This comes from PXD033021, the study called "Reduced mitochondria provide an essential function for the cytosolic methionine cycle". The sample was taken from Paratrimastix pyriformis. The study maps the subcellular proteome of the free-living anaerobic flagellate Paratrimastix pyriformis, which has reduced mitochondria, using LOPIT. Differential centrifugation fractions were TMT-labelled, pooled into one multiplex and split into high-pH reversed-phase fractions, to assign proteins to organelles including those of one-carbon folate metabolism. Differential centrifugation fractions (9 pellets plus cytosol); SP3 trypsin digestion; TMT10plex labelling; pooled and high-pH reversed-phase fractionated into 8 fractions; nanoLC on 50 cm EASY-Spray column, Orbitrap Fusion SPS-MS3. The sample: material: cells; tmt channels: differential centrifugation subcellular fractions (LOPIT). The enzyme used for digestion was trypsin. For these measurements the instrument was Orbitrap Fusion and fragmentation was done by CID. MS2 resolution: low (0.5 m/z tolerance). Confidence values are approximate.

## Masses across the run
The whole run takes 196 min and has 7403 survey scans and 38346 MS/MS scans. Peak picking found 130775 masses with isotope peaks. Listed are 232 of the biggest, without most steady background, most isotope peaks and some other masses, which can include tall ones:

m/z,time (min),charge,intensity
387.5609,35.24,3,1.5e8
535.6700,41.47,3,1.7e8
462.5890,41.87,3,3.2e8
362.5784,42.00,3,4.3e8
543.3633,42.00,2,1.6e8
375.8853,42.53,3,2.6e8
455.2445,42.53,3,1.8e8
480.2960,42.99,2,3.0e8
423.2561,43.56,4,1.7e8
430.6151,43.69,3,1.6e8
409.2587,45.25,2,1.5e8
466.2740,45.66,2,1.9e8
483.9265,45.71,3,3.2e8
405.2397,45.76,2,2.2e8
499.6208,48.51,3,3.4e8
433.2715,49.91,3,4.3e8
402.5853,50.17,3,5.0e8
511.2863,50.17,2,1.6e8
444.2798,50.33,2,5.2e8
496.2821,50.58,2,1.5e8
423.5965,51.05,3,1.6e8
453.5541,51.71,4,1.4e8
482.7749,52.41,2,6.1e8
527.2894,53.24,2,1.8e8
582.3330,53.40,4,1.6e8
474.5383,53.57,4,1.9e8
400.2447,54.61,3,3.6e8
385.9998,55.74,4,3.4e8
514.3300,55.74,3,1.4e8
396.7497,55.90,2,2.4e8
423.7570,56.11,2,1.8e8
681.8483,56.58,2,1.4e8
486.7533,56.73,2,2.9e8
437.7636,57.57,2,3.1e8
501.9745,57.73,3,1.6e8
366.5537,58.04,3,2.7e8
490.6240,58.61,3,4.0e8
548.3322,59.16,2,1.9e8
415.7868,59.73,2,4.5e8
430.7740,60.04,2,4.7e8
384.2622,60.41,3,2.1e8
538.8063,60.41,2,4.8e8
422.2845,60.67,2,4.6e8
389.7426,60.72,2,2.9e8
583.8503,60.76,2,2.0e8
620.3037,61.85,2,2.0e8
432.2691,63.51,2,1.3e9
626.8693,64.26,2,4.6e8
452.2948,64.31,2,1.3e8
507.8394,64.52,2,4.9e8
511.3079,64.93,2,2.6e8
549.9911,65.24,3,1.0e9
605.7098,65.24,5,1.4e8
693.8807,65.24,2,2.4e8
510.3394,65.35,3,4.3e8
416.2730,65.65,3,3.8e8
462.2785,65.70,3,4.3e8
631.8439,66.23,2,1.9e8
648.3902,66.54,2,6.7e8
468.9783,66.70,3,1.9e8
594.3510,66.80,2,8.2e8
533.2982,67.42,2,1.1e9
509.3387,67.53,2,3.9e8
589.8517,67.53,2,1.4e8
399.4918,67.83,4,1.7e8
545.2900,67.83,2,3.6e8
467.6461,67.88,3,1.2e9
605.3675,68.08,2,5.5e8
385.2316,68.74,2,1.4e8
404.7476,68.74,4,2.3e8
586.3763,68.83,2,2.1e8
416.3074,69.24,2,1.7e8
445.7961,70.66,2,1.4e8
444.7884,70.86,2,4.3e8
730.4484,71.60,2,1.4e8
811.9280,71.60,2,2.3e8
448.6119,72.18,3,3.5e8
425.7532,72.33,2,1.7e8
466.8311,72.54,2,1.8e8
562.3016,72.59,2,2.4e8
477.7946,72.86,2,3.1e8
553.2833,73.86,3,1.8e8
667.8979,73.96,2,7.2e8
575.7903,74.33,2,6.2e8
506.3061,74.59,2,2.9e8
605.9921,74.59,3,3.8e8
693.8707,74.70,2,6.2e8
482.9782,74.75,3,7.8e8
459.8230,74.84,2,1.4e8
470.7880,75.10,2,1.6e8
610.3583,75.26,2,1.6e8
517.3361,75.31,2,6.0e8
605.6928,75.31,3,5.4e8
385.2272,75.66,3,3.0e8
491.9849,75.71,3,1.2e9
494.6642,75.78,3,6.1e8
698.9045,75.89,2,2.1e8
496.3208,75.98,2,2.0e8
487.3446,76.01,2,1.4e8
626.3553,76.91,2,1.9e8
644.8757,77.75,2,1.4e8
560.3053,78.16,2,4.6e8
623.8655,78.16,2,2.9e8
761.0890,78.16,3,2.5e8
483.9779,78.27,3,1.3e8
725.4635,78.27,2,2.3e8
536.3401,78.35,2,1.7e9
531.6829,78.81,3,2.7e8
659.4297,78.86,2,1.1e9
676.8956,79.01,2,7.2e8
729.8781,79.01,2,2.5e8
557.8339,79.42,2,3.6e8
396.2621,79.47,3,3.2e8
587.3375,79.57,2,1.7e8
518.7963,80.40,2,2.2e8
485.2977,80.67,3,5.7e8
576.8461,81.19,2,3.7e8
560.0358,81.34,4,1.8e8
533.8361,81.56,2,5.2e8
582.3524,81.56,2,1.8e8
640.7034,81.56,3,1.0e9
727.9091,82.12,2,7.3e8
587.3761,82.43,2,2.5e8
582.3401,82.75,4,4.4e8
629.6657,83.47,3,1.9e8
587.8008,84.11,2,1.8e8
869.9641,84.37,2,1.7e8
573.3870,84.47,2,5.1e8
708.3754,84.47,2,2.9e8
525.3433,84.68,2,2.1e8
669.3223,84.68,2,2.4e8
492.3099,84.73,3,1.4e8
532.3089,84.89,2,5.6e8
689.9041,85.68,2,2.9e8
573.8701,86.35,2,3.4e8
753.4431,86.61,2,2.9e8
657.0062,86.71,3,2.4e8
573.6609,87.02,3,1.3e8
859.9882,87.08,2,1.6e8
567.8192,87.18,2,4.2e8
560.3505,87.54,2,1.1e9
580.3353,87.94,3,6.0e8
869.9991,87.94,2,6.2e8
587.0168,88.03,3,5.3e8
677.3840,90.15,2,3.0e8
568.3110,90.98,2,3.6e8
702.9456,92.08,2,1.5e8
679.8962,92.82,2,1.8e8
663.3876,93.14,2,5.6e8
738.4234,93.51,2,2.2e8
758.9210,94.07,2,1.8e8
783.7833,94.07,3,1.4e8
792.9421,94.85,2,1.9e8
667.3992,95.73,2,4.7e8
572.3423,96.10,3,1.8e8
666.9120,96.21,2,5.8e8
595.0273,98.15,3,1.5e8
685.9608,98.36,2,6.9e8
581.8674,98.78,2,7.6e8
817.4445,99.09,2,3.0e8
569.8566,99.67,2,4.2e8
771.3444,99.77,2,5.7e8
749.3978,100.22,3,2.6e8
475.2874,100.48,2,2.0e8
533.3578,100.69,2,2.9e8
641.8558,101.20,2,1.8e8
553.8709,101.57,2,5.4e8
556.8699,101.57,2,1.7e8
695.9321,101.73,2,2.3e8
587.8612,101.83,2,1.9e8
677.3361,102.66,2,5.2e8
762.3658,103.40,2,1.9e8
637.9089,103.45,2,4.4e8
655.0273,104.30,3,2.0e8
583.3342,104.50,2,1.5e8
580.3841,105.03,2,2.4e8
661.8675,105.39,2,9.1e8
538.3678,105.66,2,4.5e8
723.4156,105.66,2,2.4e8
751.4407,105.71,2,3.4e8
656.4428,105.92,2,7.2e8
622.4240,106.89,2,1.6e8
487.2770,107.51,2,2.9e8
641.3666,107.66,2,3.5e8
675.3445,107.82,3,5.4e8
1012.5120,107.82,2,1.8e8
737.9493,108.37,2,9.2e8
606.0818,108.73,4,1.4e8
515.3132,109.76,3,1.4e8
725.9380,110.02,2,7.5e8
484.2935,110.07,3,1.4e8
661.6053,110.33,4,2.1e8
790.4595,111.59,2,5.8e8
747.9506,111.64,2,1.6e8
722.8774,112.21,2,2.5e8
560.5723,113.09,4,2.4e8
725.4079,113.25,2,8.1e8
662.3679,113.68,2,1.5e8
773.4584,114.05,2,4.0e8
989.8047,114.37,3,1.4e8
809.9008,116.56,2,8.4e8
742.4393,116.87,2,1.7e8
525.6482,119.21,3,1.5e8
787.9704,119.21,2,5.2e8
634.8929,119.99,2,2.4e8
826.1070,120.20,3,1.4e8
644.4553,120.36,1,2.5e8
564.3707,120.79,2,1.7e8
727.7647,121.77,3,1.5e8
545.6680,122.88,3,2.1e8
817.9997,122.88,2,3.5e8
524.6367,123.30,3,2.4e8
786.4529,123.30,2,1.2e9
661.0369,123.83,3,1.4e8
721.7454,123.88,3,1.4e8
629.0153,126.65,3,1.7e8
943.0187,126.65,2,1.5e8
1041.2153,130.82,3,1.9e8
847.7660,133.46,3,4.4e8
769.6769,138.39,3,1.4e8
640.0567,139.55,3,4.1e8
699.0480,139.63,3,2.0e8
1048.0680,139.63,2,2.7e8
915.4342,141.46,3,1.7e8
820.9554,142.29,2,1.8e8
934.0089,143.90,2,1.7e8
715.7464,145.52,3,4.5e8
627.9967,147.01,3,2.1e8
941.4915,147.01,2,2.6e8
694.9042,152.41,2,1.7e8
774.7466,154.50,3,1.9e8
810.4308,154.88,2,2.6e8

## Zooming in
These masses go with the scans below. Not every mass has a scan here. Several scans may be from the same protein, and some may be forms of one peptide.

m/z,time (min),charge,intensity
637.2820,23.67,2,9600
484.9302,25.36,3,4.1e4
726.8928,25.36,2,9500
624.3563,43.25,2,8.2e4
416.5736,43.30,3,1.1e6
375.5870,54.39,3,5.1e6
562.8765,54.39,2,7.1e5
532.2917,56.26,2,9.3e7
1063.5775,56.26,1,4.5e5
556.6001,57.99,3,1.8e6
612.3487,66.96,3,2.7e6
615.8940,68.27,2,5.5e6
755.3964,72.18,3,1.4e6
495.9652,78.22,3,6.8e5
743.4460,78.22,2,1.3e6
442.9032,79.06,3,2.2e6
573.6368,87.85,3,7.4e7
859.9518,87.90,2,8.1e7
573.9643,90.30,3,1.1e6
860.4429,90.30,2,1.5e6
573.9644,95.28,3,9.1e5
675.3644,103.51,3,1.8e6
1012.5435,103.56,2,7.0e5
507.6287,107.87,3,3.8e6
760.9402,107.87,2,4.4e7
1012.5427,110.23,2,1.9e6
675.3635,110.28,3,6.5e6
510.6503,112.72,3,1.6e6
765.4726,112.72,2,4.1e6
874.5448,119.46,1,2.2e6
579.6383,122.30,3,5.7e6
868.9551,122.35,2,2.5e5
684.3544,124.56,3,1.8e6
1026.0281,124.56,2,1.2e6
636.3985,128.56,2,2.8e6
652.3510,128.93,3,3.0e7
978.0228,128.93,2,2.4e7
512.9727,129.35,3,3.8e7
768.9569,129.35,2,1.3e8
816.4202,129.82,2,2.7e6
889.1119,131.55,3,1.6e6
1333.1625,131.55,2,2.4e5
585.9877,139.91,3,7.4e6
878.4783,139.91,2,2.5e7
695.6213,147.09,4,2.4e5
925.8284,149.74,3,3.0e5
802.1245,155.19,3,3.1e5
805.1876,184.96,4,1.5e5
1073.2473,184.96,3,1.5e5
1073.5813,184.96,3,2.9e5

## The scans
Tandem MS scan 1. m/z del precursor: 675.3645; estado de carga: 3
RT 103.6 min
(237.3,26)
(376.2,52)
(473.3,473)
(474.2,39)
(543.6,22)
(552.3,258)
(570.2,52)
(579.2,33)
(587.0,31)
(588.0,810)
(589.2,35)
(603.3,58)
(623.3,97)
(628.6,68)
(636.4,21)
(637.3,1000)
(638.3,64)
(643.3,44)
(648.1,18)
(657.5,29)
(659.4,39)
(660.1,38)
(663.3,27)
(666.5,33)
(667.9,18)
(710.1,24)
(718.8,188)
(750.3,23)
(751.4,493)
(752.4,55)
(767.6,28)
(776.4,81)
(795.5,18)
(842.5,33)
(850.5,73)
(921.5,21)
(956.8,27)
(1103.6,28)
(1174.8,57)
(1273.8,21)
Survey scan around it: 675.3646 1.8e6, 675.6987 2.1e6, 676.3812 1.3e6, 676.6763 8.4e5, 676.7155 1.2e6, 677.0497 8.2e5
What each peak is:
376.2,y1
473.3,y2
237.3,y2++
751.4,y4
850.5,y5
921.5,y6
842.5,b6
1103.6,b8
552.3,b8++
588.0,b9++
1273.8,b10
637.3,b10++
718.8,b11++
776.4,b12++
767.6,b12-H2O++
474.2,y2 iso1
752.4,y4 iso1
Rank 1: [+229.1629]-LLEEGANM[+15.9949]AVYDPK[+229.1629]
Confidence in the match: very strong
Source protein: a variant or close relative of UDP-glucose 6-dehydrogenase (PAPYR_8989, A0ABQ8U9G9)

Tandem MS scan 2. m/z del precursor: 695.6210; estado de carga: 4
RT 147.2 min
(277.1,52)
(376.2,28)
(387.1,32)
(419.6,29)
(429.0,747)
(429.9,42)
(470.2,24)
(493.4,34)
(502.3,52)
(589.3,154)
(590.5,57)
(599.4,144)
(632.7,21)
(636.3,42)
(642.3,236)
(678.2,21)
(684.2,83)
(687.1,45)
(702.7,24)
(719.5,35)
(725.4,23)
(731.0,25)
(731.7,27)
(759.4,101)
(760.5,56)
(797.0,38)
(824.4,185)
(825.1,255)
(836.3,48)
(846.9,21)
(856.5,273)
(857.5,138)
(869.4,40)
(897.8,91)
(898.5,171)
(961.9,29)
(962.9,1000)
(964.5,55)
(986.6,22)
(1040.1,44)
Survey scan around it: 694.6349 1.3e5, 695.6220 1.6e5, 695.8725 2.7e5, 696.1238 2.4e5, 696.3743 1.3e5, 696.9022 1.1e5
What each peak is:
387.1,y3
502.3,y4
589.3,y5
759.4,y7
856.5,y8
429.0,y8++
493.4,y9++
797.0,y14++
824.4,b12++
897.8,b13++
962.9,b14++
684.2,y6-H2O
760.5,y7 iso1
857.5,y8 iso1
Rank 1: [+229.1629]-IAQW[+3.9949]QDPDHLPIFEPGLSDLVR
Confidence in the match: very weak
Source protein: UDP-glucose 6-dehydrogenase (PAPYR_8989, A0ABQ8U9G9), if the peptide is right

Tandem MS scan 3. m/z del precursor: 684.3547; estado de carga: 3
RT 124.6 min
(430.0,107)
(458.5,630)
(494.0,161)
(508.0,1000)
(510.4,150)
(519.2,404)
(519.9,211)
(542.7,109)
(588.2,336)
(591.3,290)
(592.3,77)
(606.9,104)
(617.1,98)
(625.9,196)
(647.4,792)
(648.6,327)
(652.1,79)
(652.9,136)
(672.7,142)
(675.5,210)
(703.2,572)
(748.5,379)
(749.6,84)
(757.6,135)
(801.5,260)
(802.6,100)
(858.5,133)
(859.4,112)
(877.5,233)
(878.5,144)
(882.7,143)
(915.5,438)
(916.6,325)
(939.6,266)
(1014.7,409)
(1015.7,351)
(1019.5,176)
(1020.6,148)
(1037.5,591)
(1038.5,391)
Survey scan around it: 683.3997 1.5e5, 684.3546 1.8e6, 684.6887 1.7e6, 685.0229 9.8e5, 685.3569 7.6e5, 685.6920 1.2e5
What each peak is:
647.4,y5
748.5,y6
877.5,y7
1037.5,y8
519.2,y8++
625.9,y11++
591.3,b3
801.5,b5
858.5,b6
915.5,b7
1014.7,b8
508.0,b8++
588.2,b9++
703.2,b11++
882.7,b14++
1019.5,y8-H2O
510.4,y8-H2O++
592.3,b3 iso1
749.6,y6 iso1
802.6,b5 iso1
878.5,y7 iso1
916.6,b7 iso1
1038.5,y8 iso1
Rank 1: [+229.1629]-YPTPLGGVC[+57.0215]ETPDFIR
Confidence in the match: very strong
Source protein: Uncharacterized protein (PAPYR_4331, A0ABQ8US89)

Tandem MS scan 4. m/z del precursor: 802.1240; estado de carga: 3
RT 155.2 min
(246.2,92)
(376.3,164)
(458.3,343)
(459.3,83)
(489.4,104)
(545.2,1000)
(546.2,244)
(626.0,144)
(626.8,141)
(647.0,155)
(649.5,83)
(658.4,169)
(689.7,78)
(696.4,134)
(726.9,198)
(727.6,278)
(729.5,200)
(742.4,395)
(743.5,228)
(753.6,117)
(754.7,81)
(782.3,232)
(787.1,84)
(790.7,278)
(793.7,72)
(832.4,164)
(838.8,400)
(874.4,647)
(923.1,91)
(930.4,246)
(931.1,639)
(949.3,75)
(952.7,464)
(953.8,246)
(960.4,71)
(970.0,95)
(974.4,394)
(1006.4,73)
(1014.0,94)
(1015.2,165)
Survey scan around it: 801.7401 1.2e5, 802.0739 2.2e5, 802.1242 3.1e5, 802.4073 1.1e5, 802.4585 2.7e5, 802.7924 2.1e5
What each peak is:
246.2,y2
458.3,y4
545.2,y5
658.4,y6
729.5,y7
726.9,y14++
832.4,y16++
960.4,y19++
742.4,b6
952.7,b8
647.0,b11++
696.4,b12++
753.6,b13++
782.3,b14++
838.8,b15++
874.4,b16++
974.4,b18++
923.1,y18-H2O++
459.3,y4 iso1
546.2,y5 iso1
743.5,b6 iso1
953.8,b8 iso1
Rank 1: [+229.1629]-AAIGTVPLPGWVNGLAISPDAR
Confidence in the match: strong
Source protein: U3 small nucleolar RNA-interacting protein 2 (PAPYR_4354, A0ABQ8UQ03)

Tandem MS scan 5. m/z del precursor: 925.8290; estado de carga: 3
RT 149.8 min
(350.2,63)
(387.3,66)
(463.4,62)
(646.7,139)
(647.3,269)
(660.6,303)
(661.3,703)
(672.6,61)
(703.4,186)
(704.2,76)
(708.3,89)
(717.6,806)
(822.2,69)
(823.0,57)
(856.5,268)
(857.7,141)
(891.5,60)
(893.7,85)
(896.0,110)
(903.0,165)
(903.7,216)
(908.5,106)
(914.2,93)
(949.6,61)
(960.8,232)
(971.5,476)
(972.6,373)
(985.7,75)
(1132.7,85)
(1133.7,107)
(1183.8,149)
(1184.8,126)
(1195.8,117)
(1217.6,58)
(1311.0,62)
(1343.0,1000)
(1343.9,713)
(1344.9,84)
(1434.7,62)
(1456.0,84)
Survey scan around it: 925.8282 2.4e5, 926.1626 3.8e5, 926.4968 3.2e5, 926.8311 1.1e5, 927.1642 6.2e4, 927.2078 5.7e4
What each peak is:
387.3,y3
985.7,y9
1132.7,y10
1343.0,y12
1456.0,y13
903.0,y16++
1217.6,y21++
971.5,b6
1183.8,b8
661.3,b9++
717.6,b10++
896.0,b13++
856.5,y8 or b5
960.8,y17++ or b14++
972.6,b6 iso1
1184.8,b8 iso1
1343.9,y12 iso1
Rank 1: [+229.1629]-IAQWQDPDHLPIFEPGLSDLVR
Confidence in the match: strong
Source protein: UDP-glucose 6-dehydrogenase (PAPYR_8989, A0ABQ8U9G9)

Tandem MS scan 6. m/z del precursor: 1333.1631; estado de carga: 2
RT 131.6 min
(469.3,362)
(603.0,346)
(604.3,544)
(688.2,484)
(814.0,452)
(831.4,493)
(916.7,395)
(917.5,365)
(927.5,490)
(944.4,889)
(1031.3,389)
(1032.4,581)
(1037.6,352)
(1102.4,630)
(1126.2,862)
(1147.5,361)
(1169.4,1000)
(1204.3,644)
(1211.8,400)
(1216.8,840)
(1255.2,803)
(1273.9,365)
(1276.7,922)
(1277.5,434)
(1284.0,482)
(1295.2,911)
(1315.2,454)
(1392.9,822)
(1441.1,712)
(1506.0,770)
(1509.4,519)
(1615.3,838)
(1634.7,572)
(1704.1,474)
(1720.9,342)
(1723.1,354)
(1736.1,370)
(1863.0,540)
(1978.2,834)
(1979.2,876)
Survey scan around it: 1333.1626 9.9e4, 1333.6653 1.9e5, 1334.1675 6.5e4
What each peak is:
688.2,y6
1032.4,y10
1392.9,y13
1506.0,y14
1634.7,y15
831.4,b6
944.4,b7
1031.3,b8
1273.9,b10
1863.0,b16
927.5,b7-NH3
Rank 1: [+229.1629]-ISSINSISELC[+57.0215]EATGADVDEVAR
Confidence in the match: strong
Source protein: UDP-glucose 6-dehydrogenase (PAPYR_8989, A0ABQ8U9G9)

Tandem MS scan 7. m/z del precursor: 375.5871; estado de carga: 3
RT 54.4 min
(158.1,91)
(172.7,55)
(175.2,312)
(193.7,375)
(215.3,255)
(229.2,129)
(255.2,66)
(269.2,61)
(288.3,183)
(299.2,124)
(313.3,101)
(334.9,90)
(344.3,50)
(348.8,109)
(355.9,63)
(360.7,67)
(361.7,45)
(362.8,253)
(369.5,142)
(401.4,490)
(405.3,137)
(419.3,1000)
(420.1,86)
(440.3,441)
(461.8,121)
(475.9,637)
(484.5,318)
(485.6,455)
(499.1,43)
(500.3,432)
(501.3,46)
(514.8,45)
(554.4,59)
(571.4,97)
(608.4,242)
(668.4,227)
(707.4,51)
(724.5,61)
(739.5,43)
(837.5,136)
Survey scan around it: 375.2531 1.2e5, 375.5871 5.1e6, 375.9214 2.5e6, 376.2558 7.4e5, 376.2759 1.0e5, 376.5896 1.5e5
What each peak is:
175.2,y1
288.3,y2
401.4,y3
500.3,y4
571.4,y5
668.4,y6
334.9,y6++
739.5,y7
193.7,b1++
229.2,b2++
554.4,b3
313.3,b4++
724.5,b5
362.8,b5++
837.5,b6
419.3,b6++
475.9,b7++
158.1,y1-NH3
440.3,b2-NH3
608.4,b4-NH3
707.4,b5-NH3
369.5,p-H2O+++
501.3,y4 iso1
Rank 1: [+229.1629]-RAPAVLIR
Confidence in the match: very strong
Source protein: U3 small nucleolar RNA-interacting protein 2 (PAPYR_4354, A0ABQ8UQ03)

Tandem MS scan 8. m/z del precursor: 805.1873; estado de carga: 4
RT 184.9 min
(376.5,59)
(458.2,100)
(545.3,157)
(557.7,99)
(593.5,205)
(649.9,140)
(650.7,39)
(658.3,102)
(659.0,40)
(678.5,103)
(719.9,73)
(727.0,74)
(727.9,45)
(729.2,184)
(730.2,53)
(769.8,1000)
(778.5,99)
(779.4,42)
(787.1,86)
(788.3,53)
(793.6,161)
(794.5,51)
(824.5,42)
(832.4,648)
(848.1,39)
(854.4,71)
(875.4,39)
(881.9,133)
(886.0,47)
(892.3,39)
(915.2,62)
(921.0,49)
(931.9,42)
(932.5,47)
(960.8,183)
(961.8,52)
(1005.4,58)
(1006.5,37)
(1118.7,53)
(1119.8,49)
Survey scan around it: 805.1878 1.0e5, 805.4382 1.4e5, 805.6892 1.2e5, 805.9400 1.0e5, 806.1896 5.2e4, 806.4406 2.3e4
Against scan 4, this peptide measures about 813.37 Da heavier. The peaks in common include scan 4's y4, y5, y6, y7, y14++ and y16++.
What each peak is:
458.2,y4
545.3,y5
658.3,y6
729.2,y7
727.0,y14++
832.4,y16++
881.9,y17++
557.7,b9++
593.5,b10++
778.5,b14++
649.9,y12++ or b11++
678.5,y13++ or b12++
960.8,y19++ or b18++
730.2,y7 iso1
Rank 1: [+229.1629]-ASPMENALAAIGTVPLPGWVNGLAISPDAR
Confidence in the match: strong
Source protein: U3 small nucleolar RNA-interacting protein 2 (PAPYR_4354, A0ABQ8UQ03)

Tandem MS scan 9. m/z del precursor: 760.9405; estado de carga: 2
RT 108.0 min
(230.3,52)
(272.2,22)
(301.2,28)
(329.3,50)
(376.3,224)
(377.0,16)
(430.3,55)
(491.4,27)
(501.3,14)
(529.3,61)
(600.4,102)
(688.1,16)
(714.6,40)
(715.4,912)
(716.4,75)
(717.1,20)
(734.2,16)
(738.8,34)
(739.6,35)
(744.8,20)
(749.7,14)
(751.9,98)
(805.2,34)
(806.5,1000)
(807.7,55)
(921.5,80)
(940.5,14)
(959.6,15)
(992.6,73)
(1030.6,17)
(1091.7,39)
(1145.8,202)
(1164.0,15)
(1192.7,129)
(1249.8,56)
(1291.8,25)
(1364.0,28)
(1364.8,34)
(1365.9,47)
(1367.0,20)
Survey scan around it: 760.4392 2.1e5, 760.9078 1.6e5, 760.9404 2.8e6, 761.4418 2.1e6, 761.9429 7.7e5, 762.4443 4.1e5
What each peak is:
376.3,y1
491.4,y2
806.5,y5
921.5,y6
992.6,y7
1091.7,y8
1192.7,y9
329.3,b1
430.3,b2
529.3,b3
600.4,b4
715.4,b5
959.6,b7
1030.6,b8
1145.8,b9
301.2,a1
751.9,p-H2O++
716.4,b5 iso1
Rank 1: [+229.1629]-VTVADPFADK[+229.1629]
Confidence in the match: very strong
Source protein: a variant or close relative of UDP-glucose 6-dehydrogenase (PAPYR_8989, A0ABQ8U9G9)

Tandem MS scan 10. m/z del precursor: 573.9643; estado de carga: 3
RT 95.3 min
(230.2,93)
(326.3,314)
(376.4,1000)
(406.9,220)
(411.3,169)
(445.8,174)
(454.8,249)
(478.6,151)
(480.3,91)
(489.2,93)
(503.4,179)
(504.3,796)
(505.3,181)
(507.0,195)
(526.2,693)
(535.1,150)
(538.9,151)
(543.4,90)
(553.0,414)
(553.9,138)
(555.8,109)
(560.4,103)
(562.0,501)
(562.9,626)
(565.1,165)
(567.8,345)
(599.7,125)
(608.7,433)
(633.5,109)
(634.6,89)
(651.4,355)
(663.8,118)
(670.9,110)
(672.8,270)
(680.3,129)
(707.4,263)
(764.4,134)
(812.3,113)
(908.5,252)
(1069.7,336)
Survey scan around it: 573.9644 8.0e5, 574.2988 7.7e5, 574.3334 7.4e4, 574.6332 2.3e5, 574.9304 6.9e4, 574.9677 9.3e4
What each peak is:
376.4,y1
505.3,y2
406.9,y4++
478.6,y6++
503.4,b3
560.4,b4
707.4,b5
764.4,b6
411.3,b7++
908.5,b8
454.8,b8++
535.1,b9++
608.7,b10++
672.8,b11++
445.8,b8-H2O++
663.8,b11-H2O++
Rank 1: [+229.1629]-SSVGFGGSC[+57.0215]FQ[+0.9840]K[+229.1629]
Confidence in the match: moderate
Source protein: UDP-glucose 6-dehydrogenase (PAPYR_8989, A0ABQ8U9G9), if the peptide is right

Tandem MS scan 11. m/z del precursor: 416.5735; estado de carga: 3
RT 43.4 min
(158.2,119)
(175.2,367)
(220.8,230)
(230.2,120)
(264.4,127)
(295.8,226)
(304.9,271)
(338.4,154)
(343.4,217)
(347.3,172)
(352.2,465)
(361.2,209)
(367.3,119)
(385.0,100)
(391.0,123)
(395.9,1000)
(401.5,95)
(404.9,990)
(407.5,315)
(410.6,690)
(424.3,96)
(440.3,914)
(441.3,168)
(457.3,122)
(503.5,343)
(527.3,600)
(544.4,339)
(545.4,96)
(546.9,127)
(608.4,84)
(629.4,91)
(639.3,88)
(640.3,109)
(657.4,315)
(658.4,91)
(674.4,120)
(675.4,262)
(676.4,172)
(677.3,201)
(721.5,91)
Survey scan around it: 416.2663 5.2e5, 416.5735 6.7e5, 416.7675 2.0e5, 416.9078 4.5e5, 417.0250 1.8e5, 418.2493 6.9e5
What each peak is:
175.2,y1
343.4,y3
440.3,y4
220.8,y4++
527.3,y5
264.4,y5++
640.3,y6
367.3,b1
424.3,b2
608.4,b4
304.9,b4++
721.5,b5
361.2,b5++
404.9,b6++
158.2,y1-NH3
352.2,b5-H2O++
395.9,b6-H2O++
410.6,p-H2O+++
Rank 1: [+229.1629]-HGPSLSPPAR
Confidence in the match: very strong
Source protein: UDP-glucose 6-dehydrogenase (PAPYR_8989, A0ABQ8U9G9)

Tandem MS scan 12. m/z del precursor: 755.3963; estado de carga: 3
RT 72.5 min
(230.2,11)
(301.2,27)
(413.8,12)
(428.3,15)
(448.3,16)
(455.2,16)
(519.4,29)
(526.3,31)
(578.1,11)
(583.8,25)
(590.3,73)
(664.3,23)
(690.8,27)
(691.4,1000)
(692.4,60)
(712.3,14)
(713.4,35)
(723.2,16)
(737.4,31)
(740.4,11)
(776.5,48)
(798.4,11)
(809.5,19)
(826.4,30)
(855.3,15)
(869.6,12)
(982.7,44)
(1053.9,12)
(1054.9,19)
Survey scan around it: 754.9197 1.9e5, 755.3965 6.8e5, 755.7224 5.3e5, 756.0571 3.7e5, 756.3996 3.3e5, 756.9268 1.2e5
What each peak is:
826.4,y7
583.8,y11++
776.5,y16++
982.7,y20++
301.2,b1
713.4,b5
526.3,y4-NH3
Rank 1: [+229.1629]-APEADAAGGEGALVPEGDRPR
Confidence in the match: strong
Source protein: Anaphase-promoting complex subunit 1 (PAPYR_3127, A0ABQ8UMV7)

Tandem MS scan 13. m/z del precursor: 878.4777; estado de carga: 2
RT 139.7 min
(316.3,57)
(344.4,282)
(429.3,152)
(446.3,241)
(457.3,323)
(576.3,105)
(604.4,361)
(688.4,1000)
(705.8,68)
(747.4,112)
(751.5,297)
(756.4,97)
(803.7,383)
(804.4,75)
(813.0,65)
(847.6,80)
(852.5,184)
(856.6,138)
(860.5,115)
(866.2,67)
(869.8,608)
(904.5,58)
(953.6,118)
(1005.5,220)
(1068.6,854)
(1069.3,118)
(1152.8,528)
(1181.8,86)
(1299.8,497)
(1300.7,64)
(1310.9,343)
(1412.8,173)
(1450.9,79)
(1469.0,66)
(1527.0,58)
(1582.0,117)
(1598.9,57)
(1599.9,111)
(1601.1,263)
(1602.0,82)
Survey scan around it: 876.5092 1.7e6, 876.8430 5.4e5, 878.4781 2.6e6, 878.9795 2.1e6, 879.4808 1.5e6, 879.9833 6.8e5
What each peak is:
446.3,y4
688.4,y6
803.7,y7
904.5,y8
1005.5,y9
1152.8,y10
1299.8,y11
1412.8,y12
344.4,b1
457.3,b2
604.4,b3
751.5,b4
852.5,b5
953.6,b6
1068.6,b7
1181.8,b8
1310.9,b9
1469.0,b11
1582.0,b12
1450.9,b11-H2O
316.3,a1
576.3,a3
429.3,a2 or y4-NH3
869.8,p-H2O++
1300.7,y11 iso1
Rank 1: [+229.1629]-NLFFTTDLESAIR
Confidence in the match: very strong
Source protein: UDP-glucose 6-dehydrogenase (PAPYR_8989, A0ABQ8U9G9)

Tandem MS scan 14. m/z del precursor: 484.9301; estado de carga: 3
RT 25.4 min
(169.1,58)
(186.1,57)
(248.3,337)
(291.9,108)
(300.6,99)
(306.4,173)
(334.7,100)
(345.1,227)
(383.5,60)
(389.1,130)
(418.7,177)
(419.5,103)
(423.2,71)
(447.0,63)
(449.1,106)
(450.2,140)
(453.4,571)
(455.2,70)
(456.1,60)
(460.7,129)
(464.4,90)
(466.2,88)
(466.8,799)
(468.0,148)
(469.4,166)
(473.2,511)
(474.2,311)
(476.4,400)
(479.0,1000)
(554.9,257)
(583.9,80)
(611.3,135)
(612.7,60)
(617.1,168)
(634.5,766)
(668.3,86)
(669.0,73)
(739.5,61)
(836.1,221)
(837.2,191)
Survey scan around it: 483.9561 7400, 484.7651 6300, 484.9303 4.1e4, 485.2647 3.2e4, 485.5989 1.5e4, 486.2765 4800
What each peak is:
345.1,y3
611.3,y5
668.3,y6
334.7,y6++
739.5,y7
418.7,y8++
469.4,y9++
583.9,y11++
617.1,b4
554.9,b9++
479.0,p-H2O+++
Rank 1: [+229.1629]-GQTTPAGHEAVR
Confidence in the match: very strong
Source protein: UDP-glucose 6-dehydrogenase (PAPYR_8989, A0ABQ8U9G9)

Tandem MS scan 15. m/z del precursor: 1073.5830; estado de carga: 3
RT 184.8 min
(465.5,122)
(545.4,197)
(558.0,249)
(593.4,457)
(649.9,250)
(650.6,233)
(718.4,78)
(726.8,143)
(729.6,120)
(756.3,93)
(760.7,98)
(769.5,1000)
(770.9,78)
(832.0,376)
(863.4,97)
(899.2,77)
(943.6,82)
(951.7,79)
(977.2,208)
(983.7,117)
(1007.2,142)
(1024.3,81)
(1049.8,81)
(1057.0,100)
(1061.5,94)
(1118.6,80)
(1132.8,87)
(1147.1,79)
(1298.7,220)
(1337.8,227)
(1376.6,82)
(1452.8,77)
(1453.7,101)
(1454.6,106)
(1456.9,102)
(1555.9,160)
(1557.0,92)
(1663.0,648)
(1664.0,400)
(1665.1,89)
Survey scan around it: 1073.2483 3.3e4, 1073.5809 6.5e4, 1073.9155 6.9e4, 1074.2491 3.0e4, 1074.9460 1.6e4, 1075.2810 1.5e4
What each peak is:
545.4,y5
729.6,y7
1452.8,y14
1663.0,y16
832.0,y16++
558.0,b9++
593.4,b10++
1456.9,b13
1555.9,b14
649.9,y12++ or b11++
1298.7,y12 or b11
1337.8,b12-H2O or y13-H2O
1557.0,b14 iso1
1664.0,y16 iso1
Rank 1: [+229.1629]-ASPMENALAAIGTVPLPGWVNGLAISPDAR selected as M+1
Confidence in the match: strong
Source protein: U3 small nucleolar RNA-interacting protein 2 (PAPYR_4354, A0ABQ8UQ03)

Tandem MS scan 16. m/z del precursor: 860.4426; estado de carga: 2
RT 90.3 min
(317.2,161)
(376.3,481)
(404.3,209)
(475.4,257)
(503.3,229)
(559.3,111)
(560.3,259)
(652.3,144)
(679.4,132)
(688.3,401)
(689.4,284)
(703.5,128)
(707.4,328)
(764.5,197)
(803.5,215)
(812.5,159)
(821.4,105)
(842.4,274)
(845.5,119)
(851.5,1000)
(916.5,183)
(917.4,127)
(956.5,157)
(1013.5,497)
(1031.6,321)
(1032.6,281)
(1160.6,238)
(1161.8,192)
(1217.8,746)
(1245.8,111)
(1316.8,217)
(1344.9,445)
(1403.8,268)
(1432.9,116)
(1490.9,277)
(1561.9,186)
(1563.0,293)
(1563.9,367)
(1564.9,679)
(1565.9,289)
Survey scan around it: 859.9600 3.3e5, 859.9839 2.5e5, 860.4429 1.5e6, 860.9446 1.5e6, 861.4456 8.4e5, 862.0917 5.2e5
What each peak is:
652.3,y3
812.5,y4
956.5,y6
1013.5,y7
1160.6,y8
1217.8,y9
1316.8,y10
1403.8,y11
317.2,b1
404.3,b2
503.3,b3
560.3,b4
707.4,b5
764.5,b6
821.4,b7
1344.9,b11
803.5,b7-H2O
475.4,a3
679.4,a5
376.3,y1 or a2
851.5,p-H2O++
1161.8,y8 iso1
Rank 1: [+229.1629]-SSVGFGGSC[+57.0215]FQ[+0.9840]K[+229.1629]
Confidence in the match: very strong
Source protein: UDP-glucose 6-dehydrogenase (PAPYR_8989, A0ABQ8U9G9)

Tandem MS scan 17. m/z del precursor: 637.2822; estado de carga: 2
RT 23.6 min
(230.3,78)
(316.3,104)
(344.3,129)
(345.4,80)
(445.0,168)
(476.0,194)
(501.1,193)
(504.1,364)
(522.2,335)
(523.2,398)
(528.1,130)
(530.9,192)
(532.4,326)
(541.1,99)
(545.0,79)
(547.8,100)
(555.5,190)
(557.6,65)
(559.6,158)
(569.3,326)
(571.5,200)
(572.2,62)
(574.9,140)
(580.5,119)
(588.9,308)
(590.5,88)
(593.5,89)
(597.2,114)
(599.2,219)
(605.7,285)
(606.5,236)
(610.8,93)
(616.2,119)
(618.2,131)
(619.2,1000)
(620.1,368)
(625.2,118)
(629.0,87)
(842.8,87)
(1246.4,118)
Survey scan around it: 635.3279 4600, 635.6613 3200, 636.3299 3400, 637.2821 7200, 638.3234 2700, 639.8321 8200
What each peak is: no assignments
Rank 1: no reliable match

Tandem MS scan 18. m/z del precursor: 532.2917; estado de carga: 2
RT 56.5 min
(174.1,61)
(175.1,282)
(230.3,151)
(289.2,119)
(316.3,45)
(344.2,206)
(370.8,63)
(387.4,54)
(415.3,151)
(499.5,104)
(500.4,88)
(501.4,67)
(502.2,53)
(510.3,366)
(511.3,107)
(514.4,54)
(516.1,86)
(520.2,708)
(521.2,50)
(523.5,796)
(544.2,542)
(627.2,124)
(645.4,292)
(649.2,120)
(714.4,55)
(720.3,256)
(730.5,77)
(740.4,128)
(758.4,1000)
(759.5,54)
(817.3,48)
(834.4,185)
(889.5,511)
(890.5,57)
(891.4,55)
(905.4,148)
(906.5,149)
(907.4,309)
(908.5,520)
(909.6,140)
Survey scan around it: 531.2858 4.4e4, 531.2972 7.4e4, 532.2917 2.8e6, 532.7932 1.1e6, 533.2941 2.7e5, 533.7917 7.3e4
What each peak is:
175.1,y1
520.2,y4
649.2,y5
720.3,y6
344.2,b1
415.3,b2
544.2,b3
645.4,b4
758.4,b5
889.5,b6
740.4,b5-H2O
387.4,a2
730.5,a5
523.5,p-H2O++
521.2,y4 iso1
759.5,b5 iso1
890.5,b6 iso1
Rank 1: [+229.1629]-NAETLMR
Confidence in the match: very strong
Source protein: UDP-glucose 6-dehydrogenase (PAPYR_8989, A0ABQ8U9G9)

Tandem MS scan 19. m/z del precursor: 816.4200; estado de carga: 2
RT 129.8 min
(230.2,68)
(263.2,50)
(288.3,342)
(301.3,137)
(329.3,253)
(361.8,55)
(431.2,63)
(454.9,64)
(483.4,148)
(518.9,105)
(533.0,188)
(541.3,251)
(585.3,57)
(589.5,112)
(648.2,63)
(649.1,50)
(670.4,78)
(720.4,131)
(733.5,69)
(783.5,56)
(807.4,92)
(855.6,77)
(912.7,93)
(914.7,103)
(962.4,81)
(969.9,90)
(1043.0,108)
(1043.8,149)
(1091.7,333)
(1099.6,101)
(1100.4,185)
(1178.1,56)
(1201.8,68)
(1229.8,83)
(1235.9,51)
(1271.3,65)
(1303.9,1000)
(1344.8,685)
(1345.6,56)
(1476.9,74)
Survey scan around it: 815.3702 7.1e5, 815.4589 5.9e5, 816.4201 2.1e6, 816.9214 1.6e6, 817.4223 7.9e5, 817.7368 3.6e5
What each peak is:
288.3,y2
962.4,y7
1091.7,y8
1303.9,y10
329.3,b1
541.3,b3
670.4,b4
783.5,b5
914.7,b6
1100.4,b7
1229.8,b8
1344.8,b9
301.3,a1
1201.8,a8
807.4,p-H2O++
1345.6,b9 iso1
Rank 1: [+229.1629]-VPDELMWEDLR
Confidence in the match: very strong
Source protein: UDP-glucose 6-dehydrogenase (PAPYR_8989, A0ABQ8U9G9)

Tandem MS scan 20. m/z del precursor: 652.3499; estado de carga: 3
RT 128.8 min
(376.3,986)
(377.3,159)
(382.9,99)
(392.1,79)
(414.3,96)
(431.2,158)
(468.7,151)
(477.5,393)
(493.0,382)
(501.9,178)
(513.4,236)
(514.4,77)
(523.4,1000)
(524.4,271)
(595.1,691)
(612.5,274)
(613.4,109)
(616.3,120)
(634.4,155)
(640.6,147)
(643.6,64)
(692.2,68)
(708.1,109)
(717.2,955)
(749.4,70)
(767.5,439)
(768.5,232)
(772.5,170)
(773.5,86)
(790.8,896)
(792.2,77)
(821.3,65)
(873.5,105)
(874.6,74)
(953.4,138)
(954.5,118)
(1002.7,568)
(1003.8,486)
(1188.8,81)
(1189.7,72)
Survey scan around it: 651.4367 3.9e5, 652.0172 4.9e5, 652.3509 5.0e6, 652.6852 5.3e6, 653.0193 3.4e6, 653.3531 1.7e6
What each peak is:
376.3,y1
523.4,y2
767.5,y4
953.4,y5
477.5,y5++
414.3,b2
513.4,b3
612.5,b4
772.5,b5
873.5,b6
1002.7,b7
501.9,b7++
1188.8,b8
595.1,b8++
717.2,b10++
790.8,b11++
634.4,y3-H2O
749.4,y4-H2O
493.0,b7-H2O++
643.6,b9-H2O++
708.1,b10-H2O++
377.3,y1 iso1
514.4,b3 iso1
524.4,y2 iso1
613.4,b4 iso1
768.5,y4 iso1
773.5,b5 iso1
874.6,b6 iso1
1189.7,b8 iso1
Rank 1: [+229.1629]-AIVVC[+57.0215]TEWDEFK[+229.1629]
Confidence in the match: very strong
Source protein: UDP-glucose 6-dehydrogenase (PAPYR_8989, A0ABQ8U9G9)

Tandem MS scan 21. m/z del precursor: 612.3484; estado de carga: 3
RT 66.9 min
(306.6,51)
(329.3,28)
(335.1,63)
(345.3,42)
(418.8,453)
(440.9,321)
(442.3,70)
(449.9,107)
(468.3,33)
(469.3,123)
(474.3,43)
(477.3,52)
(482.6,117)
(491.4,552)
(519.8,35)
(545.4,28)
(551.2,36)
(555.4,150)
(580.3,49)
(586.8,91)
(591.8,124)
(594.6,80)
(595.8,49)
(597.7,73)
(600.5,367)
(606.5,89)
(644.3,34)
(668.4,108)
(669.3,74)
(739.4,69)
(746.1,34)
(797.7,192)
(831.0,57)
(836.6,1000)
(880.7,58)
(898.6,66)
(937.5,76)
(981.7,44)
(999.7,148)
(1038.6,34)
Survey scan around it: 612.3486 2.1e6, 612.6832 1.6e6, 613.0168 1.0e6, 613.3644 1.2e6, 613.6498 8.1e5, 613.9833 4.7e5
Compared with scan 14, this peptide measures about 382.25 Da heavier. Recurring here: that scan's y3, y6, y7, y8++ and y9++. Moved by the same mass, divided by the ion's charge: scan 14's b4 to 999.7 (b8 here), b9++ to 746.1 (b13++ here).
What each peak is:
345.3,y3
474.3,y4
668.4,y6
739.4,y7
836.6,y8
418.8,y8++
937.5,y9
469.3,y9++
1038.6,y10
519.8,y10++
329.3,b1
442.3,b2
555.4,b3
797.7,b6
898.6,b7
449.9,b7++
999.7,b8
746.1,b13++
831.0,b15++
594.6,b4-H2O
491.4,b8-H2O++
606.5,p-H2O+++
Rank 1: [+229.1629]-VLIGGQTTPAGHEAVR
Confidence in the match: very strong
Source protein: UDP-glucose 6-dehydrogenase (PAPYR_8989, A0ABQ8U9G9)

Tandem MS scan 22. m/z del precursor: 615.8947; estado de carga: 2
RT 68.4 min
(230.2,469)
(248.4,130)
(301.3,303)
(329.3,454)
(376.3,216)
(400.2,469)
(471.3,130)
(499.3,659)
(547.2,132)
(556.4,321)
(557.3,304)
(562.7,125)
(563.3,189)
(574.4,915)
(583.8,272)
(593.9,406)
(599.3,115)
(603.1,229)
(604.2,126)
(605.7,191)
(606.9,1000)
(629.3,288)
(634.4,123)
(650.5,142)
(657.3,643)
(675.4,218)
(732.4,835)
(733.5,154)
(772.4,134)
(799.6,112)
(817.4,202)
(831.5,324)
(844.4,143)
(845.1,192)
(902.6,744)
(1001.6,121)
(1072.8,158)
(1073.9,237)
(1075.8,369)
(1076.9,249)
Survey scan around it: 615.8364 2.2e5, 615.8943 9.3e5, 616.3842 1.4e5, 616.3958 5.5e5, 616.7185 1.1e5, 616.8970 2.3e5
What each peak is:
376.3,y1
574.4,y3
675.4,y4
732.4,y5
831.5,y6
902.6,y7
329.3,b1
400.2,b2
499.3,b3
556.4,b4
657.3,b5
301.3,a1
471.3,a3
606.9,p-H2O++
733.5,y5 iso1
Rank 1: [+229.1629]-VAVGTPTK[+229.1629]
Confidence in the match: very strong
Source protein: UDP-glucose 6-dehydrogenase (PAPYR_8989, A0ABQ8U9G9)

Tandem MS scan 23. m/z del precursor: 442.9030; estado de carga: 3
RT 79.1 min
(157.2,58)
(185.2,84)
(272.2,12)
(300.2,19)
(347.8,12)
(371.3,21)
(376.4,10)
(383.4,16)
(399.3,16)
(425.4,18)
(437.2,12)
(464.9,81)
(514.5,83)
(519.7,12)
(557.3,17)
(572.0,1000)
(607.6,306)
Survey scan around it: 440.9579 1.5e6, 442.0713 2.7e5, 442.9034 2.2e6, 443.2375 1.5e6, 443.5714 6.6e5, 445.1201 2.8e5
What each peak is:
371.3,y3
464.9,y7++
514.5,y8++
572.0,y9++
607.6,y10++
185.2,b2
300.2,b3
399.3,b4
Rank 1: LADVYAHWVPR
Confidence in the match: very strong
Source protein: UDP-glucose 6-dehydrogenase (PAPYR_8989, A0ABQ8U9G9)

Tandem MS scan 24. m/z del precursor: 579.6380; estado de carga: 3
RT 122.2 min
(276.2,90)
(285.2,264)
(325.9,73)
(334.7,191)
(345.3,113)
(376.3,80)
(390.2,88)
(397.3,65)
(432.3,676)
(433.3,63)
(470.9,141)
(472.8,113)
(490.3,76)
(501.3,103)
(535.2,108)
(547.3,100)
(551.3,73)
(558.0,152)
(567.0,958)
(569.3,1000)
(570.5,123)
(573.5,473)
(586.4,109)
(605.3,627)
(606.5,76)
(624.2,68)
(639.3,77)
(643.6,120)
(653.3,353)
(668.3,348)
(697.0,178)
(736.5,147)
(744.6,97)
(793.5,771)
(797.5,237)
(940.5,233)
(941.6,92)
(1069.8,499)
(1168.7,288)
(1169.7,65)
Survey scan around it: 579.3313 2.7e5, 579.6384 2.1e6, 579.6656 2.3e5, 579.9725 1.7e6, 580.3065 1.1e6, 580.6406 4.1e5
What each peak is:
345.3,y3
432.3,y4
569.3,y5
285.2,y5++
668.3,y6
797.5,y7
472.8,y8++
501.3,y9++
567.0,y10++
624.2,y11++
490.3,b2
605.3,b3
736.5,b4
793.5,b5
397.3,b5++
940.5,b6
470.9,b6++
535.2,b7++
1168.7,b8
653.3,b9++
697.0,b10++
551.3,y5-H2O
325.9,y6-H2O++
390.2,y7-H2O++
558.0,y10-H2O++
744.6,b11-H2O++
334.7,y6++ or y9+++
573.5,p-H2O+++
433.3,y4 iso1
570.5,y5 iso1
606.5,b3 iso1
941.6,b6 iso1
1169.7,b8 iso1
Rank 1: [+229.1629]-LFDMGFEVHSLGR
Confidence in the match: very strong
Source protein: a variant or close relative of UDP-glucose 6-dehydrogenase (PAPYR_8989, A0ABQ8U9G9)

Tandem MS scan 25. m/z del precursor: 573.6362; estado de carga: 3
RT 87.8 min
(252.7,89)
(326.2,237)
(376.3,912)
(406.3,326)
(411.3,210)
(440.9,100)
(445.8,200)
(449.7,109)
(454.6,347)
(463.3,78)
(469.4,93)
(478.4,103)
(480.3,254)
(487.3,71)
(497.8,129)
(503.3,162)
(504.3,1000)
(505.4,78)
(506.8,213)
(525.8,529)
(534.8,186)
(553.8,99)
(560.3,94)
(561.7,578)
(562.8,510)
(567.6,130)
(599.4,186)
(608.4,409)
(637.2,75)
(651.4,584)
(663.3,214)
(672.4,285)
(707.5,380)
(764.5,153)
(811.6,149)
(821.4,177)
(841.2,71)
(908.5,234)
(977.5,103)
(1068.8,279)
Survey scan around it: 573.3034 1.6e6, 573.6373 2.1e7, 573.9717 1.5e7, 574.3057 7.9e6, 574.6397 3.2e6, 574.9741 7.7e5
Compared with scan 16, this peptide measures about 0.98 Da lighter. The peaks in common include that scan's b3, b4, b5, b6 and b7.
What each peak is:
376.3,y1
504.3,y2
651.4,y3
326.2,y3++
811.6,y4
406.3,y4++
449.7,y5++
478.4,y6++
506.8,y7++
503.3,b3
560.3,b4
707.5,b5
764.5,b6
821.4,b7
411.3,b7++
908.5,b8
454.6,b8++
534.8,b9++
608.4,b10++
672.4,b11++
487.3,y2-NH3
469.4,y6-H2O++
497.8,y7-H2O++
445.8,b8-H2O++
525.8,b9-H2O++
599.4,b10-H2O++
663.3,b11-H2O++
505.4,y2 iso1
Rank 1: [+229.1629]-SSVGFGGSC[+57.0215]FQK[+229.1629]
Confidence in the match: very strong
Source protein: UDP-glucose 6-dehydrogenase (PAPYR_8989, A0ABQ8U9G9)

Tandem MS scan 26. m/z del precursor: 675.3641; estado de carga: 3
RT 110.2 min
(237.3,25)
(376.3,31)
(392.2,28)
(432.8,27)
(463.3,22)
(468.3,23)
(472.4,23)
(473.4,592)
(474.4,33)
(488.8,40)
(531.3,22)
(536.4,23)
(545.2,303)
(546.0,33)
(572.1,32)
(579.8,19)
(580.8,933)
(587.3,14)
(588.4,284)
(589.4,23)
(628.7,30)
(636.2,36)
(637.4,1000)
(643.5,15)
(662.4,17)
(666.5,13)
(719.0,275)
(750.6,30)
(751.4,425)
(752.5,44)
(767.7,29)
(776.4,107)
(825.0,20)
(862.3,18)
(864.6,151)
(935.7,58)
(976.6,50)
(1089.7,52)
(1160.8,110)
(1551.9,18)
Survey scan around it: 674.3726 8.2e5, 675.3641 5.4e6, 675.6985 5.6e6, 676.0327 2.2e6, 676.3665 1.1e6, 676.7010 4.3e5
What each peak is:
473.4,y2
237.3,y2++
588.4,y3
751.4,y4
864.6,y5
432.8,y5++
935.7,y6
468.3,y6++
976.6,b7
488.8,b7++
1089.7,b8
545.2,b8++
1160.8,b9
580.8,b9++
637.4,b10++
719.0,b11++
1551.9,b12
776.4,b12++
472.4,b2-H2O
536.4,b8-H2O++
572.1,b9-H2O++
628.7,b10-H2O++
767.7,b12-H2O++
474.4,y2 iso1
589.4,y3 iso1
752.5,y4 iso1
Rank 1: [+229.1629]-M[+15.9949]LDEGANLAIYDPK[+229.1629]
Confidence in the match: very strong
Source protein: UDP-glucose 6-dehydrogenase (PAPYR_8989, A0ABQ8U9G9)

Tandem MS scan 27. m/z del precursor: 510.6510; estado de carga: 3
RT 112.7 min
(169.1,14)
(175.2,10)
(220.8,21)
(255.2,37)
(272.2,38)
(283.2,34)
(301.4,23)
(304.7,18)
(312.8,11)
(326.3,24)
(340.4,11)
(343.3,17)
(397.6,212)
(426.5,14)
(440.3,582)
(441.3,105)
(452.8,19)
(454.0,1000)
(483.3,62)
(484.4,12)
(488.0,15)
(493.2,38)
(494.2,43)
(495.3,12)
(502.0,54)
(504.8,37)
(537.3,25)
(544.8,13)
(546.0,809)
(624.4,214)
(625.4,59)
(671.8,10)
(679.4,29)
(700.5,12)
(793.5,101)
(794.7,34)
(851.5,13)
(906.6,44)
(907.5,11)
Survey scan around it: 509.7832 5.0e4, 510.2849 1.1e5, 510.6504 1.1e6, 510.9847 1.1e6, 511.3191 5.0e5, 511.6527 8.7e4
What each peak is:
272.2,y2
440.3,y4
220.8,y4++
624.4,y6
851.5,y8
301.4,b1
679.4,b5
793.5,b6
397.6,b6++
906.6,b7
454.0,b7++
546.0,b9++
255.2,y2-NH3
326.3,y3-NH3
494.2,y5-NH3
483.3,a3
504.8,p-H2O+++
441.3,y4 iso1
495.3,y5-NH3 iso1
625.4,y6 iso1
907.5,b7 iso1
Rank 1: [+229.1629]-APIPANLLAPAPR
Confidence in the match: very strong
Source protein: Uncharacterized protein (PAPYR_9687, A0ABQ8U7T9)

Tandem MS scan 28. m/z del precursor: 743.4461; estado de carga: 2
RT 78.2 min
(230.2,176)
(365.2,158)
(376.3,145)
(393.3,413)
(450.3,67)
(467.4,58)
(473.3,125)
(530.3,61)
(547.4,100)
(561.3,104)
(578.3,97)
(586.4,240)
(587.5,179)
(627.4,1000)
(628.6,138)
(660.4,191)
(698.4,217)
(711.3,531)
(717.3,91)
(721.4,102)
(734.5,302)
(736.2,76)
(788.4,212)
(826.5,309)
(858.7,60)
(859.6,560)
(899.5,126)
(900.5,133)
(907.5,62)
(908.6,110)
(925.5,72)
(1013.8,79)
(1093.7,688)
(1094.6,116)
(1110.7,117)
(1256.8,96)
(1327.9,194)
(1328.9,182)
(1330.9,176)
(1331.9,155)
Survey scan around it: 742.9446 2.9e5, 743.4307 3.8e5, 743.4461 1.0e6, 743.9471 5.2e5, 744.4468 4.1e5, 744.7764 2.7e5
What each peak is:
376.3,y1
473.3,y2
530.3,y3
627.4,y4
698.4,y5
826.5,y7
925.5,y8
1093.7,y10
547.4,y10++
393.3,b1
561.3,b3
660.4,b4
717.3,b5
788.4,b6
859.6,b7
1110.7,b10
907.5,y8-H2O
908.6,y8-NH3
365.2,a1
734.5,p-H2O++
1094.6,y10 iso1
Rank 1: [+229.1629]-YPAVGAAPGPK[+229.1629]
Confidence in the match: very strong
Source protein: U3 small nucleolar RNA-interacting protein 2 (PAPYR_4354, A0ABQ8UQ03)

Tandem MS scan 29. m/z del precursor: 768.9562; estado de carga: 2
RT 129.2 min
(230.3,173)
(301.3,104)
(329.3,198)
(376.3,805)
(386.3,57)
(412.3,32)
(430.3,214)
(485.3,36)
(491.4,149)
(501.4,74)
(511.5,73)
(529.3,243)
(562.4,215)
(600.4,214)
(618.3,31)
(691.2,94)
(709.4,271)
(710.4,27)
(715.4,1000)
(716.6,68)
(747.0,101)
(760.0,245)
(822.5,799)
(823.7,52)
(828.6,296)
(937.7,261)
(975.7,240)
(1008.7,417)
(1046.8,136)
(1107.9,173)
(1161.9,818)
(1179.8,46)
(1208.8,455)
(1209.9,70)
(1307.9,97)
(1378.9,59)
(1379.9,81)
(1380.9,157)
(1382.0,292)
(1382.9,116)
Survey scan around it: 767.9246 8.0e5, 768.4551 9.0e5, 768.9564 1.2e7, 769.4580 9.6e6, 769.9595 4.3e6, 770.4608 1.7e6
What each peak is:
376.3,y1
491.4,y2
562.4,y3
709.4,y4
822.5,y5
937.7,y6
1008.7,y7
1107.9,y8
1208.8,y9
329.3,b1
430.3,b2
529.3,b3
600.4,b4
715.4,b5
828.6,b6
975.7,b7
1046.8,b8
1161.9,b9
412.3,b2-H2O
511.5,b3-H2O
301.3,a1
501.4,a3
760.0,p-H2O++
710.4,y4 iso1
823.7,y5 iso1
1209.9,y9 iso1
Rank 1: [+229.1629]-VTVADLFADK[+229.1629]
Confidence in the match: very strong
Source protein: UDP-glucose 6-dehydrogenase (PAPYR_8989, A0ABQ8U9G9)

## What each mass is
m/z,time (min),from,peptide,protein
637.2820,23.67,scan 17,not assigned,-
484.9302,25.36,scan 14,[+229.1629]-GQTTPAGHEAVR,UDP-glucose 6-dehydrogenase (A0ABQ8U9G9)
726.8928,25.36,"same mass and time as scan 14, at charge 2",[+229.1629]-GQTTPAGHEAVR,UDP-glucose 6-dehydrogenase (A0ABQ8U9G9)
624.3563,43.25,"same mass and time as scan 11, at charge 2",[+229.1629]-HGPSLSPPAR,UDP-glucose 6-dehydrogenase (A0ABQ8U9G9)
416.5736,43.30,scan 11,[+229.1629]-HGPSLSPPAR,UDP-glucose 6-dehydrogenase (A0ABQ8U9G9)
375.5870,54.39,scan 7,[+229.1629]-RAPAVLIR,U3 small nucleolar RNA-interacting protein 2 (A0ABQ8UQ03)
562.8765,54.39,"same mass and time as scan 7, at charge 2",[+229.1629]-RAPAVLIR,U3 small nucleolar RNA-interacting protein 2 (A0ABQ8UQ03)
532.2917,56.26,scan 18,[+229.1629]-NAETLMR,UDP-glucose 6-dehydrogenase (A0ABQ8U9G9)
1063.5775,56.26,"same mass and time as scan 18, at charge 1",[+229.1629]-NAETLMR,UDP-glucose 6-dehydrogenase (A0ABQ8U9G9)
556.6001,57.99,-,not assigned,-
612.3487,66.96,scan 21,[+229.1629]-VLIGGQTTPAGHEAVR,UDP-glucose 6-dehydrogenase (A0ABQ8U9G9)
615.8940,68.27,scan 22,[+229.1629]-VAVGTPTK[+229.1629],UDP-glucose 6-dehydrogenase (A0ABQ8U9G9)
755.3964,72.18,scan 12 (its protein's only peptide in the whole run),[+229.1629]-APEADAAGGEGALVPEGDRPR,Anaphase-promoting complex subunit 1 (A0ABQ8UMV7) (rests on one peptide)
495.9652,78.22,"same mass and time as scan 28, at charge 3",[+229.1629]-YPAVGAAPGPK[+229.1629],U3 small nucleolar RNA-interacting protein 2 (A0ABQ8UQ03)
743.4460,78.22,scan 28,[+229.1629]-YPAVGAAPGPK[+229.1629],U3 small nucleolar RNA-interacting protein 2 (A0ABQ8UQ03)
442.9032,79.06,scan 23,LADVYAHWVPR,UDP-glucose 6-dehydrogenase (A0ABQ8U9G9)
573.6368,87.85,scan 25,[+229.1629]-SSVGFGGSC[+57.0215]FQK[+229.1629],UDP-glucose 6-dehydrogenase (A0ABQ8U9G9)
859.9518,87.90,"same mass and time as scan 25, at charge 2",[+229.1629]-SSVGFGGSC[+57.0215]FQK[+229.1629],UDP-glucose 6-dehydrogenase (A0ABQ8U9G9)
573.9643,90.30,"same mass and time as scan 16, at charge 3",[+229.1629]-SSVGFGGSC[+57.0215]FQ[+0.9840]K[+229.1629],UDP-glucose 6-dehydrogenase (A0ABQ8U9G9)
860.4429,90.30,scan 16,[+229.1629]-SSVGFGGSC[+57.0215]FQ[+0.9840]K[+229.1629],UDP-glucose 6-dehydrogenase (A0ABQ8U9G9)
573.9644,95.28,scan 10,[+229.1629]-SSVGFGGSC[+57.0215]FQ[+0.9840]K[+229.1629] (uncertain),"UDP-glucose 6-dehydrogenase (A0ABQ8U9G9), if the peptide is right"
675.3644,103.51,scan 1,[+229.1629]-LLEEGANM[+15.9949]AVYDPK[+229.1629],a variant or close relative of UDP-glucose 6-dehydrogenase (A0ABQ8U9G9)
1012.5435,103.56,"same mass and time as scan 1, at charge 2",[+229.1629]-LLEEGANM[+15.9949]AVYDPK[+229.1629],a variant or close relative of UDP-glucose 6-dehydrogenase (A0ABQ8U9G9)
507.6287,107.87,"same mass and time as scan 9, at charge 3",[+229.1629]-VTVADPFADK[+229.1629],a variant or close relative of UDP-glucose 6-dehydrogenase (A0ABQ8U9G9)
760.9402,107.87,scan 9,[+229.1629]-VTVADPFADK[+229.1629],a variant or close relative of UDP-glucose 6-dehydrogenase (A0ABQ8U9G9)
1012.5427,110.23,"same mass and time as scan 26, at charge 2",[+229.1629]-M[+15.9949]LDEGANLAIYDPK[+229.1629],UDP-glucose 6-dehydrogenase (A0ABQ8U9G9)
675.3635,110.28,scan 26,[+229.1629]-M[+15.9949]LDEGANLAIYDPK[+229.1629],UDP-glucose 6-dehydrogenase (A0ABQ8U9G9)
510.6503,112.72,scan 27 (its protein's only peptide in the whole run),[+229.1629]-APIPANLLAPAPR,Uncharacterized protein (A0ABQ8U7T9) (rests on one peptide)
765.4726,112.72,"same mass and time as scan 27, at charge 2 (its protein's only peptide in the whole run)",[+229.1629]-APIPANLLAPAPR,Uncharacterized protein (A0ABQ8U7T9) (rests on one peptide)
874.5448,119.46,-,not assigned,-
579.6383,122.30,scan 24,[+229.1629]-LFDMGFEVHSLGR,a variant or close relative of UDP-glucose 6-dehydrogenase (A0ABQ8U9G9)
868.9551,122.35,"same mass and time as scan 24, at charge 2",[+229.1629]-LFDMGFEVHSLGR,a variant or close relative of UDP-glucose 6-dehydrogenase (A0ABQ8U9G9)
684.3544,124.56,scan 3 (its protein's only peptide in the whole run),[+229.1629]-YPTPLGGVC[+57.0215]ETPDFIR,Uncharacterized protein (A0ABQ8US89) (rests on one peptide)
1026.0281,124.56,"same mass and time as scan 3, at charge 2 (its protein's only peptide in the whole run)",[+229.1629]-YPTPLGGVC[+57.0215]ETPDFIR,Uncharacterized protein (A0ABQ8US89) (rests on one peptide)
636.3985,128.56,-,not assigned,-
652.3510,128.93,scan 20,[+229.1629]-AIVVC[+57.0215]TEWDEFK[+229.1629],UDP-glucose 6-dehydrogenase (A0ABQ8U9G9)
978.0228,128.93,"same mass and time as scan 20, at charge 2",[+229.1629]-AIVVC[+57.0215]TEWDEFK[+229.1629],UDP-glucose 6-dehydrogenase (A0ABQ8U9G9)
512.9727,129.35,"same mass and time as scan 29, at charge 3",[+229.1629]-VTVADLFADK[+229.1629],UDP-glucose 6-dehydrogenase (A0ABQ8U9G9)
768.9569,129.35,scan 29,[+229.1629]-VTVADLFADK[+229.1629],UDP-glucose 6-dehydrogenase (A0ABQ8U9G9)
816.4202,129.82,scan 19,[+229.1629]-VPDELMWEDLR,UDP-glucose 6-dehydrogenase (A0ABQ8U9G9)
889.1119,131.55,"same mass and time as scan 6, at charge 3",[+229.1629]-ISSINSISELC[+57.0215]EATGADVDEVAR,UDP-glucose 6-dehydrogenase (A0ABQ8U9G9)
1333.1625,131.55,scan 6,[+229.1629]-ISSINSISELC[+57.0215]EATGADVDEVAR,UDP-glucose 6-dehydrogenase (A0ABQ8U9G9)
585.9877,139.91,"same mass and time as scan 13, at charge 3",[+229.1629]-NLFFTTDLESAIR,UDP-glucose 6-dehydrogenase (A0ABQ8U9G9)
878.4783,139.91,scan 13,[+229.1629]-NLFFTTDLESAIR,UDP-glucose 6-dehydrogenase (A0ABQ8U9G9)
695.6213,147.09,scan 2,[+229.1629]-IAQW[+3.9949]QDPDHLPIFEPGLSDLVR (only a guess),"UDP-glucose 6-dehydrogenase (A0ABQ8U9G9), if the peptide is right"
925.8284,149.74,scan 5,[+229.1629]-IAQWQDPDHLPIFEPGLSDLVR,UDP-glucose 6-dehydrogenase (A0ABQ8U9G9)
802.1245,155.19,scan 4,[+229.1629]-AAIGTVPLPGWVNGLAISPDAR,U3 small nucleolar RNA-interacting protein 2 (A0ABQ8UQ03)
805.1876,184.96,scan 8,[+229.1629]-ASPMENALAAIGTVPLPGWVNGLAISPDAR,U3 small nucleolar RNA-interacting protein 2 (A0ABQ8UQ03)
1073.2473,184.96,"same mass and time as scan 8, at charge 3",[+229.1629]-ASPMENALAAIGTVPLPGWVNGLAISPDAR,U3 small nucleolar RNA-interacting protein 2 (A0ABQ8UQ03)
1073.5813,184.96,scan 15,[+229.1629]-ASPMENALAAIGTVPLPGWVNGLAISPDAR selected as M+1,U3 small nucleolar RNA-interacting protein 2 (A0ABQ8UQ03)

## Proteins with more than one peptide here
- Scans 1, 5, 6, 9, 11, 13, 14, 16, 18, 19, 20, 21, 22, 23, 24, 25, 26 and 29: 17 peptides of UDP-glucose 6-dehydrogenase (PAPYR_8989, A0ABQ8U9G9) or of its close relatives. Scans 2 and 10 may belong here too.
- Scans 4, 7, 8, 15 and 28: 4 peptides of U3 small nucleolar RNA-interacting protein 2 (PAPYR_4354, A0ABQ8UQ03). These scans cover residues 295-302, 322-332 and 367-396 of its 578 residues.